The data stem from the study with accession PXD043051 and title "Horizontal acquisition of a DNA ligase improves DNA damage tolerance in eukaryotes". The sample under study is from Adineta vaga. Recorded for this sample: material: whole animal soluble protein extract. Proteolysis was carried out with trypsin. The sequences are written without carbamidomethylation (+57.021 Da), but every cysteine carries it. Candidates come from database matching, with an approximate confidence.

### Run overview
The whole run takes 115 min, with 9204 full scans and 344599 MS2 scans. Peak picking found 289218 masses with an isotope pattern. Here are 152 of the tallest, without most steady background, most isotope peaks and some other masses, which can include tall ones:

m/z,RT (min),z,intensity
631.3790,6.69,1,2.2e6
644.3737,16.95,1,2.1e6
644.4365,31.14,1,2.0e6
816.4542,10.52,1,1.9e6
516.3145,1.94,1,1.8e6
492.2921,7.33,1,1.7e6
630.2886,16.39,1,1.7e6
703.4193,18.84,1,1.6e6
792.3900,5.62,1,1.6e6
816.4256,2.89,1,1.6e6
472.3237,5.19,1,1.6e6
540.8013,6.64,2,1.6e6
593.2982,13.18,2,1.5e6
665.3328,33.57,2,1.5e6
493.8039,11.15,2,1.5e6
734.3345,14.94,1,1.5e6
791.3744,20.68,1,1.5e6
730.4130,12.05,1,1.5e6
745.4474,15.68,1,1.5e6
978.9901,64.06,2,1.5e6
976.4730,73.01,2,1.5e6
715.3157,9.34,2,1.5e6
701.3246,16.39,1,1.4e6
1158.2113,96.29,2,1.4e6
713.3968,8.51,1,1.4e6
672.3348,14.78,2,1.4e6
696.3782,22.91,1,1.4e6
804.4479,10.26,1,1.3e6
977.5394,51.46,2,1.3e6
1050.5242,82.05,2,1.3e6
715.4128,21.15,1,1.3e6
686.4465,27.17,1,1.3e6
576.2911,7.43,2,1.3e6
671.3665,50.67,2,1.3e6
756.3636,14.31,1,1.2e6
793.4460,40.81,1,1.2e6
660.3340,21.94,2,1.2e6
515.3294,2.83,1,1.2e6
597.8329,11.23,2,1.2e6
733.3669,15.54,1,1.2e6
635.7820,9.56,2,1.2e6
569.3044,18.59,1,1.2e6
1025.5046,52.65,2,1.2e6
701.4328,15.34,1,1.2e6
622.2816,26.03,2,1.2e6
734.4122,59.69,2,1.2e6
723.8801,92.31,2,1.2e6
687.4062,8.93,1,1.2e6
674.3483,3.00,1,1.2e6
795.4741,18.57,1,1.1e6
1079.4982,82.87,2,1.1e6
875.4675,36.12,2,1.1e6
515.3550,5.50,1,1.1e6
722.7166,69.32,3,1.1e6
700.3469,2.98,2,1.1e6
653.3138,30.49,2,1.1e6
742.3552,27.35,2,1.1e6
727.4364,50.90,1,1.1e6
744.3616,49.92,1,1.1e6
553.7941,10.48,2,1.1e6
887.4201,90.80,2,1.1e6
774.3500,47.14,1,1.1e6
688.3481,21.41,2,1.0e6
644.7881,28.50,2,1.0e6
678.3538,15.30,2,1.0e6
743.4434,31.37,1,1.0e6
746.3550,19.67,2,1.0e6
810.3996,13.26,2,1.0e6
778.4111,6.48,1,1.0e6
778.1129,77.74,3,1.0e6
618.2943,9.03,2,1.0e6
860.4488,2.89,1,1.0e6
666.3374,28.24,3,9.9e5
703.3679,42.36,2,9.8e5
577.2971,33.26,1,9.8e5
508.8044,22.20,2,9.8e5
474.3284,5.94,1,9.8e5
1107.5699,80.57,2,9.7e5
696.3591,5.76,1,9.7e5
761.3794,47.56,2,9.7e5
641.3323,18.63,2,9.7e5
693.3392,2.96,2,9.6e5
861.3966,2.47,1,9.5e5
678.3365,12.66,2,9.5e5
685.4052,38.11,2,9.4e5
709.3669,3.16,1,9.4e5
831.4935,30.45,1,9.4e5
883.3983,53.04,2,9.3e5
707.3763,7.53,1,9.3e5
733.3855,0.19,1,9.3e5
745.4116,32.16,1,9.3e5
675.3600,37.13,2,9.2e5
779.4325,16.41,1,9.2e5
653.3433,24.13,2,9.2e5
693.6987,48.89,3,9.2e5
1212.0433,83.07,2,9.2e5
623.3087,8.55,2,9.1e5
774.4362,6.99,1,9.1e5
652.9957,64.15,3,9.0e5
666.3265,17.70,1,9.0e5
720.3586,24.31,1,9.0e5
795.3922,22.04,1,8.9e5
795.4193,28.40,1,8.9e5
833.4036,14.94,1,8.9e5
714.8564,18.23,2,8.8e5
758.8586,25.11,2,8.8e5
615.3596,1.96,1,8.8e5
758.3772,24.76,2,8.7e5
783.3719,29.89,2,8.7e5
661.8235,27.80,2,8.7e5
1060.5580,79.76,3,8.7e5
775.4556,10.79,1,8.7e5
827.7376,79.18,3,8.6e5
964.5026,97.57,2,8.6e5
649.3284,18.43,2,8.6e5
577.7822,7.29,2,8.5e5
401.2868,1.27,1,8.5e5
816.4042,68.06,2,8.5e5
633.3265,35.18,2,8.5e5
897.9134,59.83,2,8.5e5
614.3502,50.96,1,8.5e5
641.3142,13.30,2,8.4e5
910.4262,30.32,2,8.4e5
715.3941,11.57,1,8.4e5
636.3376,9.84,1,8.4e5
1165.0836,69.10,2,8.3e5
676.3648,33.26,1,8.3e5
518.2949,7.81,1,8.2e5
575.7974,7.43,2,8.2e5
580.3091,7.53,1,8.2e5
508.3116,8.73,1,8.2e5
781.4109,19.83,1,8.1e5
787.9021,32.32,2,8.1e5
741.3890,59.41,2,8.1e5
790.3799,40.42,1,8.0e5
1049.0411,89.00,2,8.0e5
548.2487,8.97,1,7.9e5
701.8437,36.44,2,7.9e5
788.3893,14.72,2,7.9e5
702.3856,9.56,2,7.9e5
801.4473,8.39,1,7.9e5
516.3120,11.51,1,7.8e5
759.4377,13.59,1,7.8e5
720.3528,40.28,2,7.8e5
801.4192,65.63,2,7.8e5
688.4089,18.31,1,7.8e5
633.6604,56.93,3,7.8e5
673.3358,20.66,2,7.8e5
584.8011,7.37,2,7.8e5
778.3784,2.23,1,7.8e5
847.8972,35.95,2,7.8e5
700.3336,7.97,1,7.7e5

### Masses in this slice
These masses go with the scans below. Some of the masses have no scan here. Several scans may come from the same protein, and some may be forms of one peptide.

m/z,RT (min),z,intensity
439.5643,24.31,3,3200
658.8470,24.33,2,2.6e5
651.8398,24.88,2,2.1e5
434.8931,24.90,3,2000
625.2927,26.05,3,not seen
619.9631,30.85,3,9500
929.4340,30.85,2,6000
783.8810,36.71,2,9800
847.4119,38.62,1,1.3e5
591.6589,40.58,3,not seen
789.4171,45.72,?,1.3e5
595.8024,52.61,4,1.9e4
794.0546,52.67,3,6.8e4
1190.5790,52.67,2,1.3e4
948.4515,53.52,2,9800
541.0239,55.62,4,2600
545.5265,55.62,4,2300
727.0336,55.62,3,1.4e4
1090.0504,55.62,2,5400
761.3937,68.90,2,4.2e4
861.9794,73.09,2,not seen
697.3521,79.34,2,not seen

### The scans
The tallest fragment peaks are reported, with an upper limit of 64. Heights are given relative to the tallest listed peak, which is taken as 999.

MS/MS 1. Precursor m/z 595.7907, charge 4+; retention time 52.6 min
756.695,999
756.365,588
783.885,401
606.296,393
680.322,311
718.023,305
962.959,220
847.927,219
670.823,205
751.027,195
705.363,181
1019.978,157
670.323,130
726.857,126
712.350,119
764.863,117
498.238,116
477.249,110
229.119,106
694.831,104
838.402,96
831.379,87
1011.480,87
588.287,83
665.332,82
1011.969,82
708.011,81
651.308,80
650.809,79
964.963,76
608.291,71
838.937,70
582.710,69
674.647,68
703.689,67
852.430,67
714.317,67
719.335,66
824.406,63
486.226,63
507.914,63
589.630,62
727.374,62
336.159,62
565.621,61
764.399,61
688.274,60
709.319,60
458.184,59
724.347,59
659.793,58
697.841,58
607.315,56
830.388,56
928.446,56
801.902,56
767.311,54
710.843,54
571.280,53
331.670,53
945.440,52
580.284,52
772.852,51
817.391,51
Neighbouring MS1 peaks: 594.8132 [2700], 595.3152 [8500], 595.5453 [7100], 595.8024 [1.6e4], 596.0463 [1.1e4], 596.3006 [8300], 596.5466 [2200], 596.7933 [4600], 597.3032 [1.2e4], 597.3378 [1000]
Assignments: 477.249 is y4, 606.296 is y5, 705.363 is y6, 852.430 is y7, 670.323 is y11²⁺, 726.857 is y12²⁺, 783.885 is y13²⁺, 847.927 is y14²⁺, 565.621 is y14³⁺, 962.959 is y16²⁺, 1019.978 is y17²⁺, 680.322 is y17³⁺, 718.023 is y18³⁺, 756.365 is y19³⁺, 229.119 is b2, 571.280 is b5, 928.446 is b8, 764.863 is b13²⁺, 838.402 is b14²⁺, 588.287 is y5-H2O, 838.937 is y14-H2O²⁺, 1011.480 is y17-NH3²⁺, 670.823 is y11²⁺ iso1, 756.695 is y19³⁺ iso1
Putative peptide: LDLNDDKNISRDEFVEGCLK
Match probability: 99%
Other contenders: nothing close
From: EF-hand domain-containing protein (XAT740_LOCUS58237, A0A816G1Y3, Adineta ricciae)

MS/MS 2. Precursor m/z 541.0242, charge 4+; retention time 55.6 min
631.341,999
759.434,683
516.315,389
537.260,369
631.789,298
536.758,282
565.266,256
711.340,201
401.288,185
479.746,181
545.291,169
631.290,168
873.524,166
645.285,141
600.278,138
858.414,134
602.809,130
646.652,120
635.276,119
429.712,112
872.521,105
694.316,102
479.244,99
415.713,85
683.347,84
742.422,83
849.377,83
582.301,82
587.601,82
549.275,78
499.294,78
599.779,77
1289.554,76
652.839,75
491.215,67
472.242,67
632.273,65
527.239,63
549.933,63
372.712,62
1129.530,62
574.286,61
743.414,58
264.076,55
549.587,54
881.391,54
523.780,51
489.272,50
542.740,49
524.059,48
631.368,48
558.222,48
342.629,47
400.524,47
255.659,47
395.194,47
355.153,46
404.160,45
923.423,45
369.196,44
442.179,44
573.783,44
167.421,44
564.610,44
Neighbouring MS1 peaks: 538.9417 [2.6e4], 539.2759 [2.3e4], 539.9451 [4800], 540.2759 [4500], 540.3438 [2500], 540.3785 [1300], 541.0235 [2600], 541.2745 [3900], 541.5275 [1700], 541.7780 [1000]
Assignments: 401.288 is y3, 516.315 is y4, 631.341 is y5, 759.434 is y6, 872.521 is y7, 545.291 is y9²⁺, 536.758 is b9²⁺, 1129.530 is b10, 565.266 is b10²⁺, 1289.554 is b11, 645.285 is b11²⁺, 587.601 is b15³⁺, 499.294 is y4-NH3, 472.242 is LKDD internal, 491.215 is DEFV internal, 537.260 is b9²⁺ iso1
Putative peptide: NIS(-h2o)RDEFVEGCLKDDILR
Match probability: 15%
Other contenders: NISRD(-h2o)EFVEGCLKDDILR, probability 10%; NISRDE(-h2o)FVEGCLKDDILR, probability 10%; NISRDEFVE(-h2o)GCLKDDILR, probability 5%
Same sequence; the site is what is uncertain.
From: EF-hand domain-containing protein (XAT740_LOCUS58237, A0A816G1Y3, Adineta ricciae), if the peptide is right

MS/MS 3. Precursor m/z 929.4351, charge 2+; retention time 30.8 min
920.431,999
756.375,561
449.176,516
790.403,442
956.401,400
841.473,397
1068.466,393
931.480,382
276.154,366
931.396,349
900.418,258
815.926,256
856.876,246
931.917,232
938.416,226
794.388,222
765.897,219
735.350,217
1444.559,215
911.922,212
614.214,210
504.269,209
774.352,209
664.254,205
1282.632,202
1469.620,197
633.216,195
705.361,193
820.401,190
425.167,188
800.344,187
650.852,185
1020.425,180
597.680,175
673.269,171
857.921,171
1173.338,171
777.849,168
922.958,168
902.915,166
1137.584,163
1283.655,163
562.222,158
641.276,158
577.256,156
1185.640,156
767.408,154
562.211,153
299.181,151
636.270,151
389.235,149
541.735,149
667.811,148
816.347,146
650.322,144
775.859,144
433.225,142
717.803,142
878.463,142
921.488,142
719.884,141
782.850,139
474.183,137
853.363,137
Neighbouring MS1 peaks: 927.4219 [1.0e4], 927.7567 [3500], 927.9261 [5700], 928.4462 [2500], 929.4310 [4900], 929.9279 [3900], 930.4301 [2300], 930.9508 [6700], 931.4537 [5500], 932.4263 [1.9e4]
Assignments: 276.154 is y2, 389.235 is y3, 504.269 is y4, 790.403 is y7, 1137.584 is y10, 820.401 is y15²⁺, 664.254 is b6, 1068.466 is b10, 1469.620 is b14, 782.850 is b15-H2O²⁺, 920.431 is p-H2O²⁺
Putative peptide: MSESQTGPHITANDLEK
Match probability: 90%
Other contenders: nothing close
From: WH1 domain-containing protein (EDS130_LOCUS23490, A0A814TXW5, Adineta ricciae)

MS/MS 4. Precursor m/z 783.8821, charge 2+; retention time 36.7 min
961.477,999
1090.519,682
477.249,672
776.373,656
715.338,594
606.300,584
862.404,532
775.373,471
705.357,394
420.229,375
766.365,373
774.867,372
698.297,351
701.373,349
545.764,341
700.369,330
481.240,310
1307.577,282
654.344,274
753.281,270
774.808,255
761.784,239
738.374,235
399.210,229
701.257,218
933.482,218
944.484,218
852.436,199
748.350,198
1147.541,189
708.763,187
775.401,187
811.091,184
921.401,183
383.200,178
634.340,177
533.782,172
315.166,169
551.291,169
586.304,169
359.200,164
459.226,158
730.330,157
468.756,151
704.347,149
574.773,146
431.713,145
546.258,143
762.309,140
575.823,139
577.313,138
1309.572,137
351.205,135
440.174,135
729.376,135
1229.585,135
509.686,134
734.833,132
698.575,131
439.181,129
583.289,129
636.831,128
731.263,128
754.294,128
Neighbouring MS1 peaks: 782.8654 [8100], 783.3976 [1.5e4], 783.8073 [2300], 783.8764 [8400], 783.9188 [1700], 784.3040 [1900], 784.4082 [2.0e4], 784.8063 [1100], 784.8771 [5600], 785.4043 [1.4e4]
Compared with scan 1, the neutral mass is about 813.38 Da lighter. The peaks in common include that scan's y4, y5, y6 and y7. Shifted by that mass, divided by the ion's charge: that scan's b14²⁺ to 431.713 (b7²⁺ here).
Assignments: 420.229 is y3, 477.249 is y4, 606.300 is y5, 705.357 is y6, 852.436 is y7, 315.166 is b3, 586.304 is b5, 715.338 is b6, 862.404 is b7, 431.713 is b7²⁺, 961.477 is b8, 481.240 is b8²⁺, 1090.519 is b9, 545.764 is b9²⁺, 1147.541 is b10, 1307.577 is b11, 698.297 is b6-NH3, 933.482 is a8, 774.867 is p-H2O²⁺, 775.373 is p-NH3²⁺
Putative peptide: NISRDEFVEGCLK
Match probability: 99%
Other contenders: nothing close
From: EF-hand domain-containing protein (XAT740_LOCUS58237, A0A816G1Y3, Adineta ricciae)

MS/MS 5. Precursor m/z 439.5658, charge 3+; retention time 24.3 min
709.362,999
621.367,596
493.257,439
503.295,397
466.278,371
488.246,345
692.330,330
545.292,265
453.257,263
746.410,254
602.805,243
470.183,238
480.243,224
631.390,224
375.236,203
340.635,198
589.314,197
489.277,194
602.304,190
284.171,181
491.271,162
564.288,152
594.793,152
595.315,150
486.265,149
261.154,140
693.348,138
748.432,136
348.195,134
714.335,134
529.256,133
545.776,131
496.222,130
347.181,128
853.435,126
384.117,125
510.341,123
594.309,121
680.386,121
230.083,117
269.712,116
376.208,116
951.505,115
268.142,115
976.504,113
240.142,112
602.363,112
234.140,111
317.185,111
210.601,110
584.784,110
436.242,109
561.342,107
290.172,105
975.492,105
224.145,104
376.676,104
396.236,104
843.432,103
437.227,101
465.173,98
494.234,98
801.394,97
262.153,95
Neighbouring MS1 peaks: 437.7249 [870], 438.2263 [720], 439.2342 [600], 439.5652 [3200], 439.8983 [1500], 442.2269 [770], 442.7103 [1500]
Assignments: 262.153 is y2, 375.236 is y3, 489.277 is y4, 631.390 is y5, 746.410 is y6, 975.492 is y8, 488.246 is y8²⁺, 602.304 is y10²⁺, 843.432 is y7-H2O, 602.805 is y10²⁺ iso1, 976.504 is y8 iso1
Putative peptide: LDLNDDK(me)NISR
Match probability: 30%
Other contenders: nothing close
From: EF-hand domain-containing protein (XAT740_LOCUS58237, A0A816G1Y3, Adineta ricciae), if the peptide is right

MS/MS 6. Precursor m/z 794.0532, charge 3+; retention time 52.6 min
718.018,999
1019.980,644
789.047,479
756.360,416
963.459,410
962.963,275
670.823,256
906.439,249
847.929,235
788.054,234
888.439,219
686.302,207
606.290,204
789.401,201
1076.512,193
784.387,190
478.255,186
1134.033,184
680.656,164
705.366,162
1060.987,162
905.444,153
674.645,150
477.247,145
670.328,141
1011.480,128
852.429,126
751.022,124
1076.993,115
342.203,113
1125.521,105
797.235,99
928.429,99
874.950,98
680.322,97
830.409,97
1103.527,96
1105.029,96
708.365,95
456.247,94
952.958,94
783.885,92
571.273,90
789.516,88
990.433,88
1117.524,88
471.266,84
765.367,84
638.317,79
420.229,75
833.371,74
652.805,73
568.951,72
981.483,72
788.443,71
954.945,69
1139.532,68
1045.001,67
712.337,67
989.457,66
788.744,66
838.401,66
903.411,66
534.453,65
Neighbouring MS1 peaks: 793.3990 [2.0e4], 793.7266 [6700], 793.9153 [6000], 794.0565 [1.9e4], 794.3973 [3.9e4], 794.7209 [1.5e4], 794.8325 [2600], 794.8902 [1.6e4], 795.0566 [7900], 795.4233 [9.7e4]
The same neutral mass as scan 1, at another charge and at about the same time. Recurring here: that scan's y7, y11²⁺, y13²⁺, y14²⁺, y16²⁺, y17²⁺, y17³⁺ and y18³⁺.
Assignments: 420.229 is y3, 477.247 is y4, 606.290 is y5, 705.366 is y6, 852.429 is y7, 981.483 is y8, 670.328 is y11²⁺, 783.885 is y13²⁺, 847.929 is y14²⁺, 905.444 is y15²⁺, 962.963 is y16²⁺, 1019.980 is y17²⁺, 680.322 is y17³⁺, 1076.512 is y18²⁺, 718.018 is y18³⁺, 1134.033 is y19²⁺, 342.203 is b3, 456.247 is b4, 571.273 is b5, 686.302 is b6, 928.429 is b8, 838.401 is b14²⁺, 1060.987 is b18²⁺, 1117.524 is b19²⁺, 963.459 is y8-H2O, 1011.480 is y17-NH3²⁺, 1125.521 is y19-NH3²⁺, 756.360 is b13-NH3²⁺, 788.054 is p-H2O³⁺, 471.266 is NISR internal, 680.656 is y17³⁺ iso1
Putative peptide: LDLNDDKNISRDEFVEGCLK
Match probability: 99%
Other contenders: nothing close
From: EF-hand domain-containing protein (XAT740_LOCUS58237, A0A816G1Y3, Adineta ricciae)

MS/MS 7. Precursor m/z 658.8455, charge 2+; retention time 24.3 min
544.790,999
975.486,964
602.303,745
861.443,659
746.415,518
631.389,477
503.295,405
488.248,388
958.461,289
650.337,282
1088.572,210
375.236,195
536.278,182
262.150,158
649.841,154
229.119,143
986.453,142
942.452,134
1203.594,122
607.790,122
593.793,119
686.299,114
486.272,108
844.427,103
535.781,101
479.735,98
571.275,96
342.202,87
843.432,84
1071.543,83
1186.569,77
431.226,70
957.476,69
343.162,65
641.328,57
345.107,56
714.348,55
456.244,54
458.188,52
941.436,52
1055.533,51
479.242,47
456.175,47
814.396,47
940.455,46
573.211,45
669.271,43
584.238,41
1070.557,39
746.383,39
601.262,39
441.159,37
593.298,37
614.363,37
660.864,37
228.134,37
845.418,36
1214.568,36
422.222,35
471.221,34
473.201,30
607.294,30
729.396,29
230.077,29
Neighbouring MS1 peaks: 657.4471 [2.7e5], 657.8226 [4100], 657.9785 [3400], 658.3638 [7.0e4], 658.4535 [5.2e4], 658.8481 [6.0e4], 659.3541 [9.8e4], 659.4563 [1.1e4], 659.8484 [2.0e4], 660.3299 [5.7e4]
Assignments: no assignments
Putative peptide: no confident match

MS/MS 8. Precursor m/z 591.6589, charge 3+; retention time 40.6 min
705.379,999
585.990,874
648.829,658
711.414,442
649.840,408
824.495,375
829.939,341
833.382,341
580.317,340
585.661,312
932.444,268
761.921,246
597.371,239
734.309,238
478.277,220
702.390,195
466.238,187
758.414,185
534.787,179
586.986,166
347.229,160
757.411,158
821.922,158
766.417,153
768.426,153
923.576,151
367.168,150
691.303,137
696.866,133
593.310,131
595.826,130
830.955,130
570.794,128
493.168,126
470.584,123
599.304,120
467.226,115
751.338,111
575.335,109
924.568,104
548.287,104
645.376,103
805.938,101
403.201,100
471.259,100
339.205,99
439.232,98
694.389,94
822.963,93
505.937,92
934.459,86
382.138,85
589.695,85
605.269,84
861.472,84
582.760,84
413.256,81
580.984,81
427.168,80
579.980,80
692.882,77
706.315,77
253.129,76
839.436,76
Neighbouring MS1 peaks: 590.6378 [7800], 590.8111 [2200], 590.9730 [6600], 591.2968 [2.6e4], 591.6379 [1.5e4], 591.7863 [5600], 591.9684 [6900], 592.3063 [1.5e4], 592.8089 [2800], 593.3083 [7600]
Assignments: 347.229 is y3, 597.371 is y5, 711.414 is y6, 824.495 is y7, 923.576 is y8, 702.390 is y12²⁺, 766.417 is y13²⁺, 822.963 is y14²⁺, 751.338 is b6, 694.389 is y6-NH3, 757.411 is y13-H2O²⁺, 467.226 is b4-H2O, 605.269 is b5-NH3, 734.309 is b6-NH3, 367.168 is b6-H2O²⁺, 833.382 is b7-NH3, 932.444 is b8-NH3, 466.238 is b8-H2O²⁺, 648.829 is b11-NH3²⁺, 585.661 is p-H2O³⁺, 585.990 is p-NH3³⁺, 382.138 is DHE internal, 478.277 is LNHL internal
Putative peptide: QIQDHEVVLNHLISK
Match probability: 99%
Other contenders: nothing close
From: a variant or close relative of WH1 domain-containing protein (EDS130_LOCUS23490, A0A814TXW5, Adineta ricciae)

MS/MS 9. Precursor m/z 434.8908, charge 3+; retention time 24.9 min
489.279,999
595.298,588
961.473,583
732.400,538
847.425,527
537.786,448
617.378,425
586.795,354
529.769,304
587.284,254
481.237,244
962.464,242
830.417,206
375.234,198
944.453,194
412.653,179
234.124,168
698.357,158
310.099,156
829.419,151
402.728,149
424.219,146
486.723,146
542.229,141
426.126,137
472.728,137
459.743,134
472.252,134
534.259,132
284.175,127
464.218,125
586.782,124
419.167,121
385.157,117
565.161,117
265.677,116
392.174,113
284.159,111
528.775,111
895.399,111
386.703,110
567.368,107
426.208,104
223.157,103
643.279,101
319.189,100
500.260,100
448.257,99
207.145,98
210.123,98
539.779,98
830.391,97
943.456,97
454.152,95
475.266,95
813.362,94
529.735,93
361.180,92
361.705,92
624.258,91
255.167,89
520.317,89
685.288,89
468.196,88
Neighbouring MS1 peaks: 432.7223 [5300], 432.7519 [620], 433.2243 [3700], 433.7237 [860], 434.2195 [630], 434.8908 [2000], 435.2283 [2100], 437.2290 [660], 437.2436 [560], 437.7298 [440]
Against scan 6, this peptide measures about 1077.49 Da lighter. Moved by the same mass, divided by the ion's charge: scan 6's y16²⁺ to 424.219 (y7²⁺ here), y17²⁺ to 481.237 (y8²⁺ here), y19²⁺ to 595.298 (y10²⁺ here).
Assignments: 375.234 is y3, 489.279 is y4, 617.378 is y5, 732.400 is y6, 847.425 is y7, 424.219 is y7²⁺, 961.473 is y8, 481.237 is y8²⁺, 537.786 is y9²⁺, 595.298 is y10²⁺, 472.252 is y4-NH3, 829.419 is y7-H2O, 830.391 is y7-NH3, 943.456 is y8-H2O, 944.453 is y8-NH3, 472.728 is y8-NH3²⁺, 528.775 is y9-H2O²⁺, 586.782 is y10-NH3²⁺
Putative peptide: LDLNDDKNISR
Match probability: 99%
Other contenders: nothing close
From: EF-hand domain-containing protein (XAT740_LOCUS58237, A0A816G1Y3, Adineta ricciae)

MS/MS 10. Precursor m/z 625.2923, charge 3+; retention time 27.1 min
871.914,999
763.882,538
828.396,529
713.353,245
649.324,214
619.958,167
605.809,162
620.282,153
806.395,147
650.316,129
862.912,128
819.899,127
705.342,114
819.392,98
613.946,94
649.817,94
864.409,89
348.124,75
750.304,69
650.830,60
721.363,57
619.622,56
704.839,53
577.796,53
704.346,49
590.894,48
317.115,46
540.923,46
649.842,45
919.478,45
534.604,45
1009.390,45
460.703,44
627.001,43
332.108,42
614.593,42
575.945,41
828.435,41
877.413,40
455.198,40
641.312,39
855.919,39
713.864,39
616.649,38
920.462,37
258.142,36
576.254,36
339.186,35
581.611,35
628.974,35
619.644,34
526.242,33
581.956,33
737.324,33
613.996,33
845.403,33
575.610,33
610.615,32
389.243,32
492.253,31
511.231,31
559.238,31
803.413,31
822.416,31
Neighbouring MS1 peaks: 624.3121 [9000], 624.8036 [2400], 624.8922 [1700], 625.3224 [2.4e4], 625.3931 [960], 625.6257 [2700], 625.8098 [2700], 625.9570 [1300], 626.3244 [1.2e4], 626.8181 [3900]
Assignments: no assignments
Putative peptide: no reliable match

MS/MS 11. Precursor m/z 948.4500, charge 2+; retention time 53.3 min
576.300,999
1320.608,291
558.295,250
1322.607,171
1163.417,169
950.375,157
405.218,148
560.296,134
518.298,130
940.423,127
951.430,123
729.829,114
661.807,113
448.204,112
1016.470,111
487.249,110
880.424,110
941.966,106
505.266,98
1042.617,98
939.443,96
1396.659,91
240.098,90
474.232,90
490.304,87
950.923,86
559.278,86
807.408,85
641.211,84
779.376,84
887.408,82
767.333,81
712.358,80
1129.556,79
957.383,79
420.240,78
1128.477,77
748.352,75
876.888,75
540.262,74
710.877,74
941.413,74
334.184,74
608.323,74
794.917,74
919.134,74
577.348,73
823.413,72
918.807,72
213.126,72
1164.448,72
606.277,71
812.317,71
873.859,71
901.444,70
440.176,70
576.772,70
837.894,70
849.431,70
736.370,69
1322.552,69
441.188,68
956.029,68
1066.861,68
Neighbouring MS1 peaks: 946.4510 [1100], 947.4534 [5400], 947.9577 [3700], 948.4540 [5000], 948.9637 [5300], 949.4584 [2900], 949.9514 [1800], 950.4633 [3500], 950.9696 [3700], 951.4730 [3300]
Assignments: 767.333 is y7, 880.424 is y8, 1320.608 is y12, 505.266 is b5, 576.300 is b6, 901.444 is b9, 1016.470 is b10, 1129.556 is b11, 487.249 is b5-H2O, 558.295 is b6-H2O, 559.278 is b6-NH3, 729.829 is b14-H2O²⁺, 939.443 is p-H2O²⁺
Putative peptide: KSSTTAPPMDLMSEMAAK
Match probability: 90%
Other contenders: nothing close
From: WH1 domain-containing protein (EDS130_LOCUS23490, A0A814TXW5, Adineta ricciae)

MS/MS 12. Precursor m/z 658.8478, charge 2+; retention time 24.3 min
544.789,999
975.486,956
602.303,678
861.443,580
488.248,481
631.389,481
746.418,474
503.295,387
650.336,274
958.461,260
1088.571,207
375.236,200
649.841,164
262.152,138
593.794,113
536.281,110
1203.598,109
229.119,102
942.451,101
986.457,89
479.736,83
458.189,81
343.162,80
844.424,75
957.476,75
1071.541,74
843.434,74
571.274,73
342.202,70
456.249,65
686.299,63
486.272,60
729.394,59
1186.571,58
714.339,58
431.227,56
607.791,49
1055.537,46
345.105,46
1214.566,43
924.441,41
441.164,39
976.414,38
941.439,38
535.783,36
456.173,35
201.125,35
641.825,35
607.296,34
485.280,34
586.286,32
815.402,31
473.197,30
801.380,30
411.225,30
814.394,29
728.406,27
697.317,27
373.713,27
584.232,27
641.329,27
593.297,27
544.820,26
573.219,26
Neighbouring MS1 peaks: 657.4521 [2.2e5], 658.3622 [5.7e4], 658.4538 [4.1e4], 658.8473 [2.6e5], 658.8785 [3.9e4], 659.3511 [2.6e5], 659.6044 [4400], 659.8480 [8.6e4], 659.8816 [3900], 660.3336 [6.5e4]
Assignments: no assignments
Putative peptide: no reliable match

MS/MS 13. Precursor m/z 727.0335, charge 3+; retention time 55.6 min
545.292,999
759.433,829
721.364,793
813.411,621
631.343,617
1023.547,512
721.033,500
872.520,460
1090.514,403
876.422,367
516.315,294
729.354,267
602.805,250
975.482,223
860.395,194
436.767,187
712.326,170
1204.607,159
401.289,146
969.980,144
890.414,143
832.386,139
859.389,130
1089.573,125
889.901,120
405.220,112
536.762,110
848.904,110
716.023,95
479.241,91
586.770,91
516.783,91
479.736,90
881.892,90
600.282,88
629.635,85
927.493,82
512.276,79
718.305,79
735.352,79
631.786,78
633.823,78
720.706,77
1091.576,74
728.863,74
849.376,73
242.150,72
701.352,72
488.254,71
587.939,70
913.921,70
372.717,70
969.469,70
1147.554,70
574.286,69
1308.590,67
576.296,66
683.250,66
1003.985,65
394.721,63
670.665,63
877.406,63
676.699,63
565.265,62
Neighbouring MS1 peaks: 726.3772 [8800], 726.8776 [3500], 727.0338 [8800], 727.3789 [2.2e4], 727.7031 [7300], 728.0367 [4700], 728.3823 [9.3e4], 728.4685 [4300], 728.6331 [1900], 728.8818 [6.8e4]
Against scan 4, the neutral mass is about 612.33 Da heavier. The peaks in common include that scan's b9 and b10. Moved by the same mass: that scan's y4 to 1089.573 (y9 here).
Assignments: 401.289 is y3, 516.315 is y4, 631.343 is y5, 759.433 is y6, 872.520 is y7, 436.767 is y7²⁺, 516.783 is y8²⁺, 1089.573 is y9, 545.292 is y9²⁺, 1090.514 is b9, 1147.554 is b10, 832.386 is b14²⁺, 889.901 is b15²⁺, 536.762 is b9-H2O²⁺, 565.265 is b10-H2O²⁺, 721.033 is p-H2O³⁺, 721.364 is p-NH3³⁺
Putative peptide: NISRDEFVEGCLKDDILR
Match probability: 90%
Other contenders: nothing close
From: EF-hand domain-containing protein (XAT740_LOCUS58237, A0A816G1Y3, Adineta ricciae)

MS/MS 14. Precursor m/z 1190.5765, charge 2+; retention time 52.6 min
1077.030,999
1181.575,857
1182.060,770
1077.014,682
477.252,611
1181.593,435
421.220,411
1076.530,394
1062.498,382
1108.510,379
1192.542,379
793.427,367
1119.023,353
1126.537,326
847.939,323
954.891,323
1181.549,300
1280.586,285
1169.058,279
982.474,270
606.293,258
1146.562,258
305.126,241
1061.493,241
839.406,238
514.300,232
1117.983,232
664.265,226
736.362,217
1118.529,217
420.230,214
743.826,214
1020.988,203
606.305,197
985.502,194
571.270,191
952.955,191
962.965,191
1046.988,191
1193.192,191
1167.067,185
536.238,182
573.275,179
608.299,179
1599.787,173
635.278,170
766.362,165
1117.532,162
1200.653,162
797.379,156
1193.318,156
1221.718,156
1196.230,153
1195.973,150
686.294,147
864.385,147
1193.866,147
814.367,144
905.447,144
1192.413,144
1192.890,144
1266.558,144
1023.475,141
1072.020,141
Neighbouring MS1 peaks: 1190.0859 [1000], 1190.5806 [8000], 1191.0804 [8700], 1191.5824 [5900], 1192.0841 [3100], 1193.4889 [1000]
The same neutral mass as scan 6, in a different charge state and at about the same time. Shared peaks include scan 6's b19²⁺, y3, y4, y5, y14²⁺, y15²⁺, y16²⁺ and y18²⁺.
Assignments: 420.230 is y3, 477.252 is y4, 606.293 is y5, 847.939 is y14²⁺, 905.447 is y15²⁺, 962.965 is y16²⁺, 1076.530 is y18²⁺, 571.270 is b5, 686.294 is b6, 1117.532 is b19²⁺, 797.379 is b7-NH3, 1108.510 is b19-H2O²⁺, 1181.575 is p-H2O²⁺, 1182.060 is p-NH3²⁺, 1077.030 is y18²⁺ iso1
Putative peptide: LDLNDDKNISRDEFVEGCLK
Match probability: 90%
Other contenders: nothing close
From: EF-hand domain-containing protein (XAT740_LOCUS58237, A0A816G1Y3, Adineta ricciae)

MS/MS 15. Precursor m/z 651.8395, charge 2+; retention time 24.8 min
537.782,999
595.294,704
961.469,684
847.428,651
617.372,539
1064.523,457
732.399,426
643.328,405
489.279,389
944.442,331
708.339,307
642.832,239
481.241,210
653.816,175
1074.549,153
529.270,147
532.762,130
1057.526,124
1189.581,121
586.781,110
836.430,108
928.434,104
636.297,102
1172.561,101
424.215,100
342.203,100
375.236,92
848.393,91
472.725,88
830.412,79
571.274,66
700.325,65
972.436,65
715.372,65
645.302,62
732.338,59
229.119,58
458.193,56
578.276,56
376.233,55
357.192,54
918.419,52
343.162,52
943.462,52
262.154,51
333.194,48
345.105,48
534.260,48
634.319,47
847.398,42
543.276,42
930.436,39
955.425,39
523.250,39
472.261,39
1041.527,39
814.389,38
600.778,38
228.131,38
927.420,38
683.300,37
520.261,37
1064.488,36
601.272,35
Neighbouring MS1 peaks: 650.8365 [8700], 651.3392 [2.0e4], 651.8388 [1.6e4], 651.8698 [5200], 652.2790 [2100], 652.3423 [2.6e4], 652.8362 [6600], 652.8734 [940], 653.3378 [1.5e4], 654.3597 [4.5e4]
The same neutral mass as scan 9, at another charge and at about the same time. The peaks in common include that scan's y5, y6, y7, y7²⁺, y8, y8²⁺, y9²⁺ and y10²⁺.
Assignments: 262.154 is y2, 375.236 is y3, 489.279 is y4, 617.372 is y5, 732.399 is y6, 847.428 is y7, 424.215 is y7²⁺, 961.469 is y8, 481.241 is y8²⁺, 1074.549 is y9, 537.782 is y9²⁺, 1189.581 is y10, 595.294 is y10²⁺, 229.119 is b2, 342.203 is b3, 571.274 is b5, 814.389 is b7, 928.434 is b8, 1041.527 is b9, 715.372 is y6-NH3, 830.412 is y7-NH3, 943.462 is y8-H2O, 944.442 is y8-NH3, 472.725 is y8-NH3²⁺, 1057.526 is y9-NH3, 529.270 is y9-NH3²⁺, 1172.561 is y10-NH3, 586.781 is y10-NH3²⁺, 543.276 is a5, 642.832 is p-H2O²⁺, 643.328 is p-NH3²⁺, 343.162 is DLN internal, 345.105 is NDD internal
Putative peptide: LDLNDDKNISR
Match probability: 99%
Other contenders: nothing close
From: EF-hand domain-containing protein (XAT740_LOCUS58237, A0A816G1Y3, Adineta ricciae)

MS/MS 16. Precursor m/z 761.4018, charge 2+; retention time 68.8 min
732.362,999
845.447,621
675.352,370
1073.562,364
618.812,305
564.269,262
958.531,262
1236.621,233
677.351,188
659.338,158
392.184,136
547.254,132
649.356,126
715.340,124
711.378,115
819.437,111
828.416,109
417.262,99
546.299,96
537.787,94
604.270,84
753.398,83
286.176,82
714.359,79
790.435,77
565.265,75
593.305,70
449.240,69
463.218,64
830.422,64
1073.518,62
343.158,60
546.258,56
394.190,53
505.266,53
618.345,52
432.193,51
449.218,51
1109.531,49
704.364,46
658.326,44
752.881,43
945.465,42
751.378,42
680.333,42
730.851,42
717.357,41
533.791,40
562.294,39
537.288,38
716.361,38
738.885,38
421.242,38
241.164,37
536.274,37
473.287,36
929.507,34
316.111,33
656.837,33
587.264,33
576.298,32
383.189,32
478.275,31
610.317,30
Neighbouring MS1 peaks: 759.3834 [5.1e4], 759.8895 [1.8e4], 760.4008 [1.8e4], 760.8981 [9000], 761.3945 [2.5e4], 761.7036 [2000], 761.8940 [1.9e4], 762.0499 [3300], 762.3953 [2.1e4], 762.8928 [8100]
Assignments: 417.262 is y3, 546.299 is y4, 675.352 is y5, 732.362 is y6, 845.447 is y7, 958.531 is y8, 1073.562 is y9, 537.288 is y9²⁺, 1236.621 is y10, 618.812 is y10²⁺, 286.176 is b3, 449.240 is b4, 564.269 is b5, 677.351 is b6, 790.435 is b7, 658.326 is y5-NH3, 714.359 is y6-H2O, 715.340 is y6-NH3, 828.416 is y7-NH3, 546.258 is b5-H2O, 659.338 is b6-H2O, 421.242 is a4, 536.274 is a5, 649.356 is a6, 752.881 is p-NH3²⁺, 392.184 is IYD internal, 463.218 is AIYD internal, 505.266 is IYDL internal
Putative peptide: TAIYDLLGEENRK
Match probability: 99%
Other contenders: nothing close
From: EF-hand domain-containing protein (XAT740_LOCUS58237, A0A816G1Y3, Adineta ricciae)

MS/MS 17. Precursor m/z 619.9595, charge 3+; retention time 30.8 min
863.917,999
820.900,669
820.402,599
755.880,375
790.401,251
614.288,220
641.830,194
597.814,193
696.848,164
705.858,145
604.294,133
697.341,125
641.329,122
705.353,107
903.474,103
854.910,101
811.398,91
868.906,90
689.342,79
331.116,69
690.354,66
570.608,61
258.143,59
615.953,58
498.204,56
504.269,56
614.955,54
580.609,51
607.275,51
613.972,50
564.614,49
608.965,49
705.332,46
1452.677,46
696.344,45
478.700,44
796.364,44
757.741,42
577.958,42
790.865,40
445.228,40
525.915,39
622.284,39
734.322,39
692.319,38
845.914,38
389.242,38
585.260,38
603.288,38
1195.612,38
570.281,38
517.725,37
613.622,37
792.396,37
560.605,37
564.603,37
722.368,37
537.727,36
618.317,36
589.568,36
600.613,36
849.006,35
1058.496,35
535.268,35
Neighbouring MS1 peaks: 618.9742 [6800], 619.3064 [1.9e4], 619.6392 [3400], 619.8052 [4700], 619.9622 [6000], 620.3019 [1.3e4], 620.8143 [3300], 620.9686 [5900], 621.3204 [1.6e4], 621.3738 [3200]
The same neutral mass as scan 3, in a different charge state and at about the same time. Shared peaks include scan 3's y3, y4, y7 and y15²⁺.
Assignments: 389.242 is y3, 504.269 is y4, 618.317 is y5, 689.342 is y6, 790.401 is y7, 903.474 is y8, 597.814 is y11²⁺, 755.880 is y14²⁺, 820.402 is y15²⁺, 863.917 is y16²⁺, 585.260 is b11²⁺, 258.143 is y2-H2O, 811.398 is y15-H2O²⁺, 854.910 is y16-H2O²⁺, 614.288 is p-NH3³⁺, 820.900 is y15²⁺ iso1
Putative peptide: MSESQTGPHITANDLEK
Match probability: 99%
Other contenders: nothing close
From: WH1 domain-containing protein (EDS130_LOCUS23490, A0A814TXW5, Adineta ricciae)

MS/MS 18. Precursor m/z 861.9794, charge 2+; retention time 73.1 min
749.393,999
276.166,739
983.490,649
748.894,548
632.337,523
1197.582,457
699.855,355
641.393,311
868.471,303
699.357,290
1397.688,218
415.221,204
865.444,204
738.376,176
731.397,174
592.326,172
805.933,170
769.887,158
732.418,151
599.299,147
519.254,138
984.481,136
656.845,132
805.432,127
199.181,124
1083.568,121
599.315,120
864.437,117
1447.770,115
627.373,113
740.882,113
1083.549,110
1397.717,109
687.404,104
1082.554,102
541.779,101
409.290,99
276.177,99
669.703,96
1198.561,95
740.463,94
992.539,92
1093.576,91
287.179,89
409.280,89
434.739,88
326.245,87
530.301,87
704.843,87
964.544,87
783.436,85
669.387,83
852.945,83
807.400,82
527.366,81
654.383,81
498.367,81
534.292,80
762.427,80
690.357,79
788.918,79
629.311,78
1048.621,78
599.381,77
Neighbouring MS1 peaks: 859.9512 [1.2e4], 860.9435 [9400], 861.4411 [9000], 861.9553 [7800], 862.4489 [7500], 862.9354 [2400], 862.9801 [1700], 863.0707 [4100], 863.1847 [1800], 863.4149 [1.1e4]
Assignments: 276.166 is y2, 519.254 is y4, 632.337 is y5, 731.397 is y6, 868.471 is y7, 434.739 is y7²⁺, 983.490 is y8, 1082.554 is y9, 541.779 is y9²⁺, 1197.582 is y10, 599.299 is y10²⁺, 1397.688 is y12, 699.357 is y12²⁺, 748.894 is y13²⁺, 805.432 is y14²⁺, 326.245 is b3, 641.393 is b6, 740.463 is b7, 992.539 is b9, 1447.770 is b13, 690.357 is y12-H2O²⁺, 199.181 is a2, 964.544 is a9, 415.221 is VSLD internal, 699.855 is y12²⁺ iso1, 805.933 is y14²⁺ iso1, 1083.549 is y9 iso1
Putative peptide: LIVSLDVDHVLQDTR
Match probability: 99%
Other contenders: nothing close
From: DNA-directed RNA polymerase III subunit RPC4 (EDS130_LOCUS34408, A0A815N960, Adineta ricciae)

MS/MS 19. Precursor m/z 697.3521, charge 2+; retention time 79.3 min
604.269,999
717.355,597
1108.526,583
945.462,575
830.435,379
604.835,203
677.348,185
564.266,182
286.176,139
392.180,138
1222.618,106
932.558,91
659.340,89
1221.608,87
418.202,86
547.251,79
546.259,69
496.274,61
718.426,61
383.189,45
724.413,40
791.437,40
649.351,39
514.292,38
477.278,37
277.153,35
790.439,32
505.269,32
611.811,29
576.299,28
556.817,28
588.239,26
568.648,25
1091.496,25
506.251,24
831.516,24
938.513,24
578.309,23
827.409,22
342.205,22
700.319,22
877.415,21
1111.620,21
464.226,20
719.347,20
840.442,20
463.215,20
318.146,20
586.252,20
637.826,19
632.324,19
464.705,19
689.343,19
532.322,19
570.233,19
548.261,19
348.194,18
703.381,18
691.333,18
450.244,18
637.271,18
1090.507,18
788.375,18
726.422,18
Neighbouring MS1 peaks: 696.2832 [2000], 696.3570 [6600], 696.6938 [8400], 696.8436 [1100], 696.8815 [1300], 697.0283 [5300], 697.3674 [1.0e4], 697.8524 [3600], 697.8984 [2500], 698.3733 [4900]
Against scan 16, the neutral mass is about 128.10 Da lighter. The peaks in common include that scan's b3, b5, b6 and b7. Moved by the same mass: that scan's y4 to 418.202 (y3 here), y5 to 547.251 (y4 here), y6 to 604.269 (y5 here), y7 to 717.355 (y6 here), y8 to 830.435 (y7 here).
Assignments: 418.202 is y3, 547.251 is y4, 604.269 is y5, 717.355 is y6, 830.435 is y7, 945.462 is y8, 1108.526 is y9, 1221.608 is y10, 286.176 is b3, 564.266 is b5, 677.348 is b6, 790.439 is b7, 586.252 is y5-H2O, 700.319 is y6-NH3, 464.226 is y8-H2O²⁺, 1090.507 is y9-H2O, 1091.496 is y9-NH3, 637.826 is y11-H2O²⁺, 546.259 is b5-H2O, 659.340 is b6-H2O, 649.351 is a6, 277.153 is IY internal, 342.205 is DLL internal, 348.194 is AIY internal, 392.180 is IYD internal, 463.215 is AIYD internal, 505.269 is IYDL internal, 1222.618 is y10 iso1
Putative peptide: TAIYDLLGEENR
Match probability: 99%
Other contenders: nothing close
From: EF-hand domain-containing protein (XAT740_LOCUS58237, A0A816G1Y3, Adineta ricciae)

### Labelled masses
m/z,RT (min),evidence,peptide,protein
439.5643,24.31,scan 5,LDLNDDK(me)NISR (only a guess),"EF-hand domain-containing protein (A0A816G1Y3), if the peptide is right"
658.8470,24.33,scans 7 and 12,unknown,-
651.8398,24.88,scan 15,LDLNDDKNISR,EF-hand domain-containing protein (A0A816G1Y3)
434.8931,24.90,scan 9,LDLNDDKNISR,EF-hand domain-containing protein (A0A816G1Y3)
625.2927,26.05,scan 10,unknown,-
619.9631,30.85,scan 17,MSESQTGPHITANDLEK,WH1 domain-containing protein (A0A814TXW5)
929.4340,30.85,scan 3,MSESQTGPHITANDLEK,WH1 domain-containing protein (A0A814TXW5)
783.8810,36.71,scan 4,NISRDEFVEGCLK,EF-hand domain-containing protein (A0A816G1Y3)
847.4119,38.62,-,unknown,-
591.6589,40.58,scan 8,QIQDHEVVLNHLISK,a variant or close relative of WH1 domain-containing protein (A0A814TXW5)
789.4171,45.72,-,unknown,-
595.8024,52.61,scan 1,LDLNDDKNISRDEFVEGCLK,EF-hand domain-containing protein (A0A816G1Y3)
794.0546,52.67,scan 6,LDLNDDKNISRDEFVEGCLK,EF-hand domain-containing protein (A0A816G1Y3)
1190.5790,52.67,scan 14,LDLNDDKNISRDEFVEGCLK,EF-hand domain-containing protein (A0A816G1Y3)
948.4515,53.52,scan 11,KSSTTAPPMDLMSEMAAK,WH1 domain-containing protein (A0A814TXW5)
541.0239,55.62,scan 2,NIS(-h2o)RDEFVEGCLKDDILR (only a guess),"EF-hand domain-containing protein (A0A816G1Y3), if the peptide is right"
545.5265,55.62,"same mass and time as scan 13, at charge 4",NISRDEFVEGCLKDDILR,EF-hand domain-containing protein (A0A816G1Y3)
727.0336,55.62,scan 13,NISRDEFVEGCLKDDILR,EF-hand domain-containing protein (A0A816G1Y3)
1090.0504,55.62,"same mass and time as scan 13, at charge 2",NISRDEFVEGCLKDDILR,EF-hand domain-containing protein (A0A816G1Y3)
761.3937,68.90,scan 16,TAIYDLLGEENRK,EF-hand domain-containing protein (A0A816G1Y3)
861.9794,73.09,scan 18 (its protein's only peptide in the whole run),LIVSLDVDHVLQDTR,DNA-directed RNA polymerase III subunit RPC4 (A0A815N960) (rests on one peptide)
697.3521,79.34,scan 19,TAIYDLLGEENR,EF-hand domain-containing protein (A0A816G1Y3)

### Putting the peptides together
- Scans 1, 4, 6, 9, 13, 14, 15, 16 and 19: 6 peptides of EF-hand domain-containing protein (XAT740_LOCUS58237, A0A816G1Y3, Adineta ricciae). These scans cover residues 131-143 and 159-183 of its 190 residues. Scans 2 and 5 may belong here too.
- Scans 3, 8, 11 and 17: 3 peptides of WH1 domain-containing protein (EDS130_LOCUS23490, A0A814TXW5, Adineta ricciae) or of its close relatives.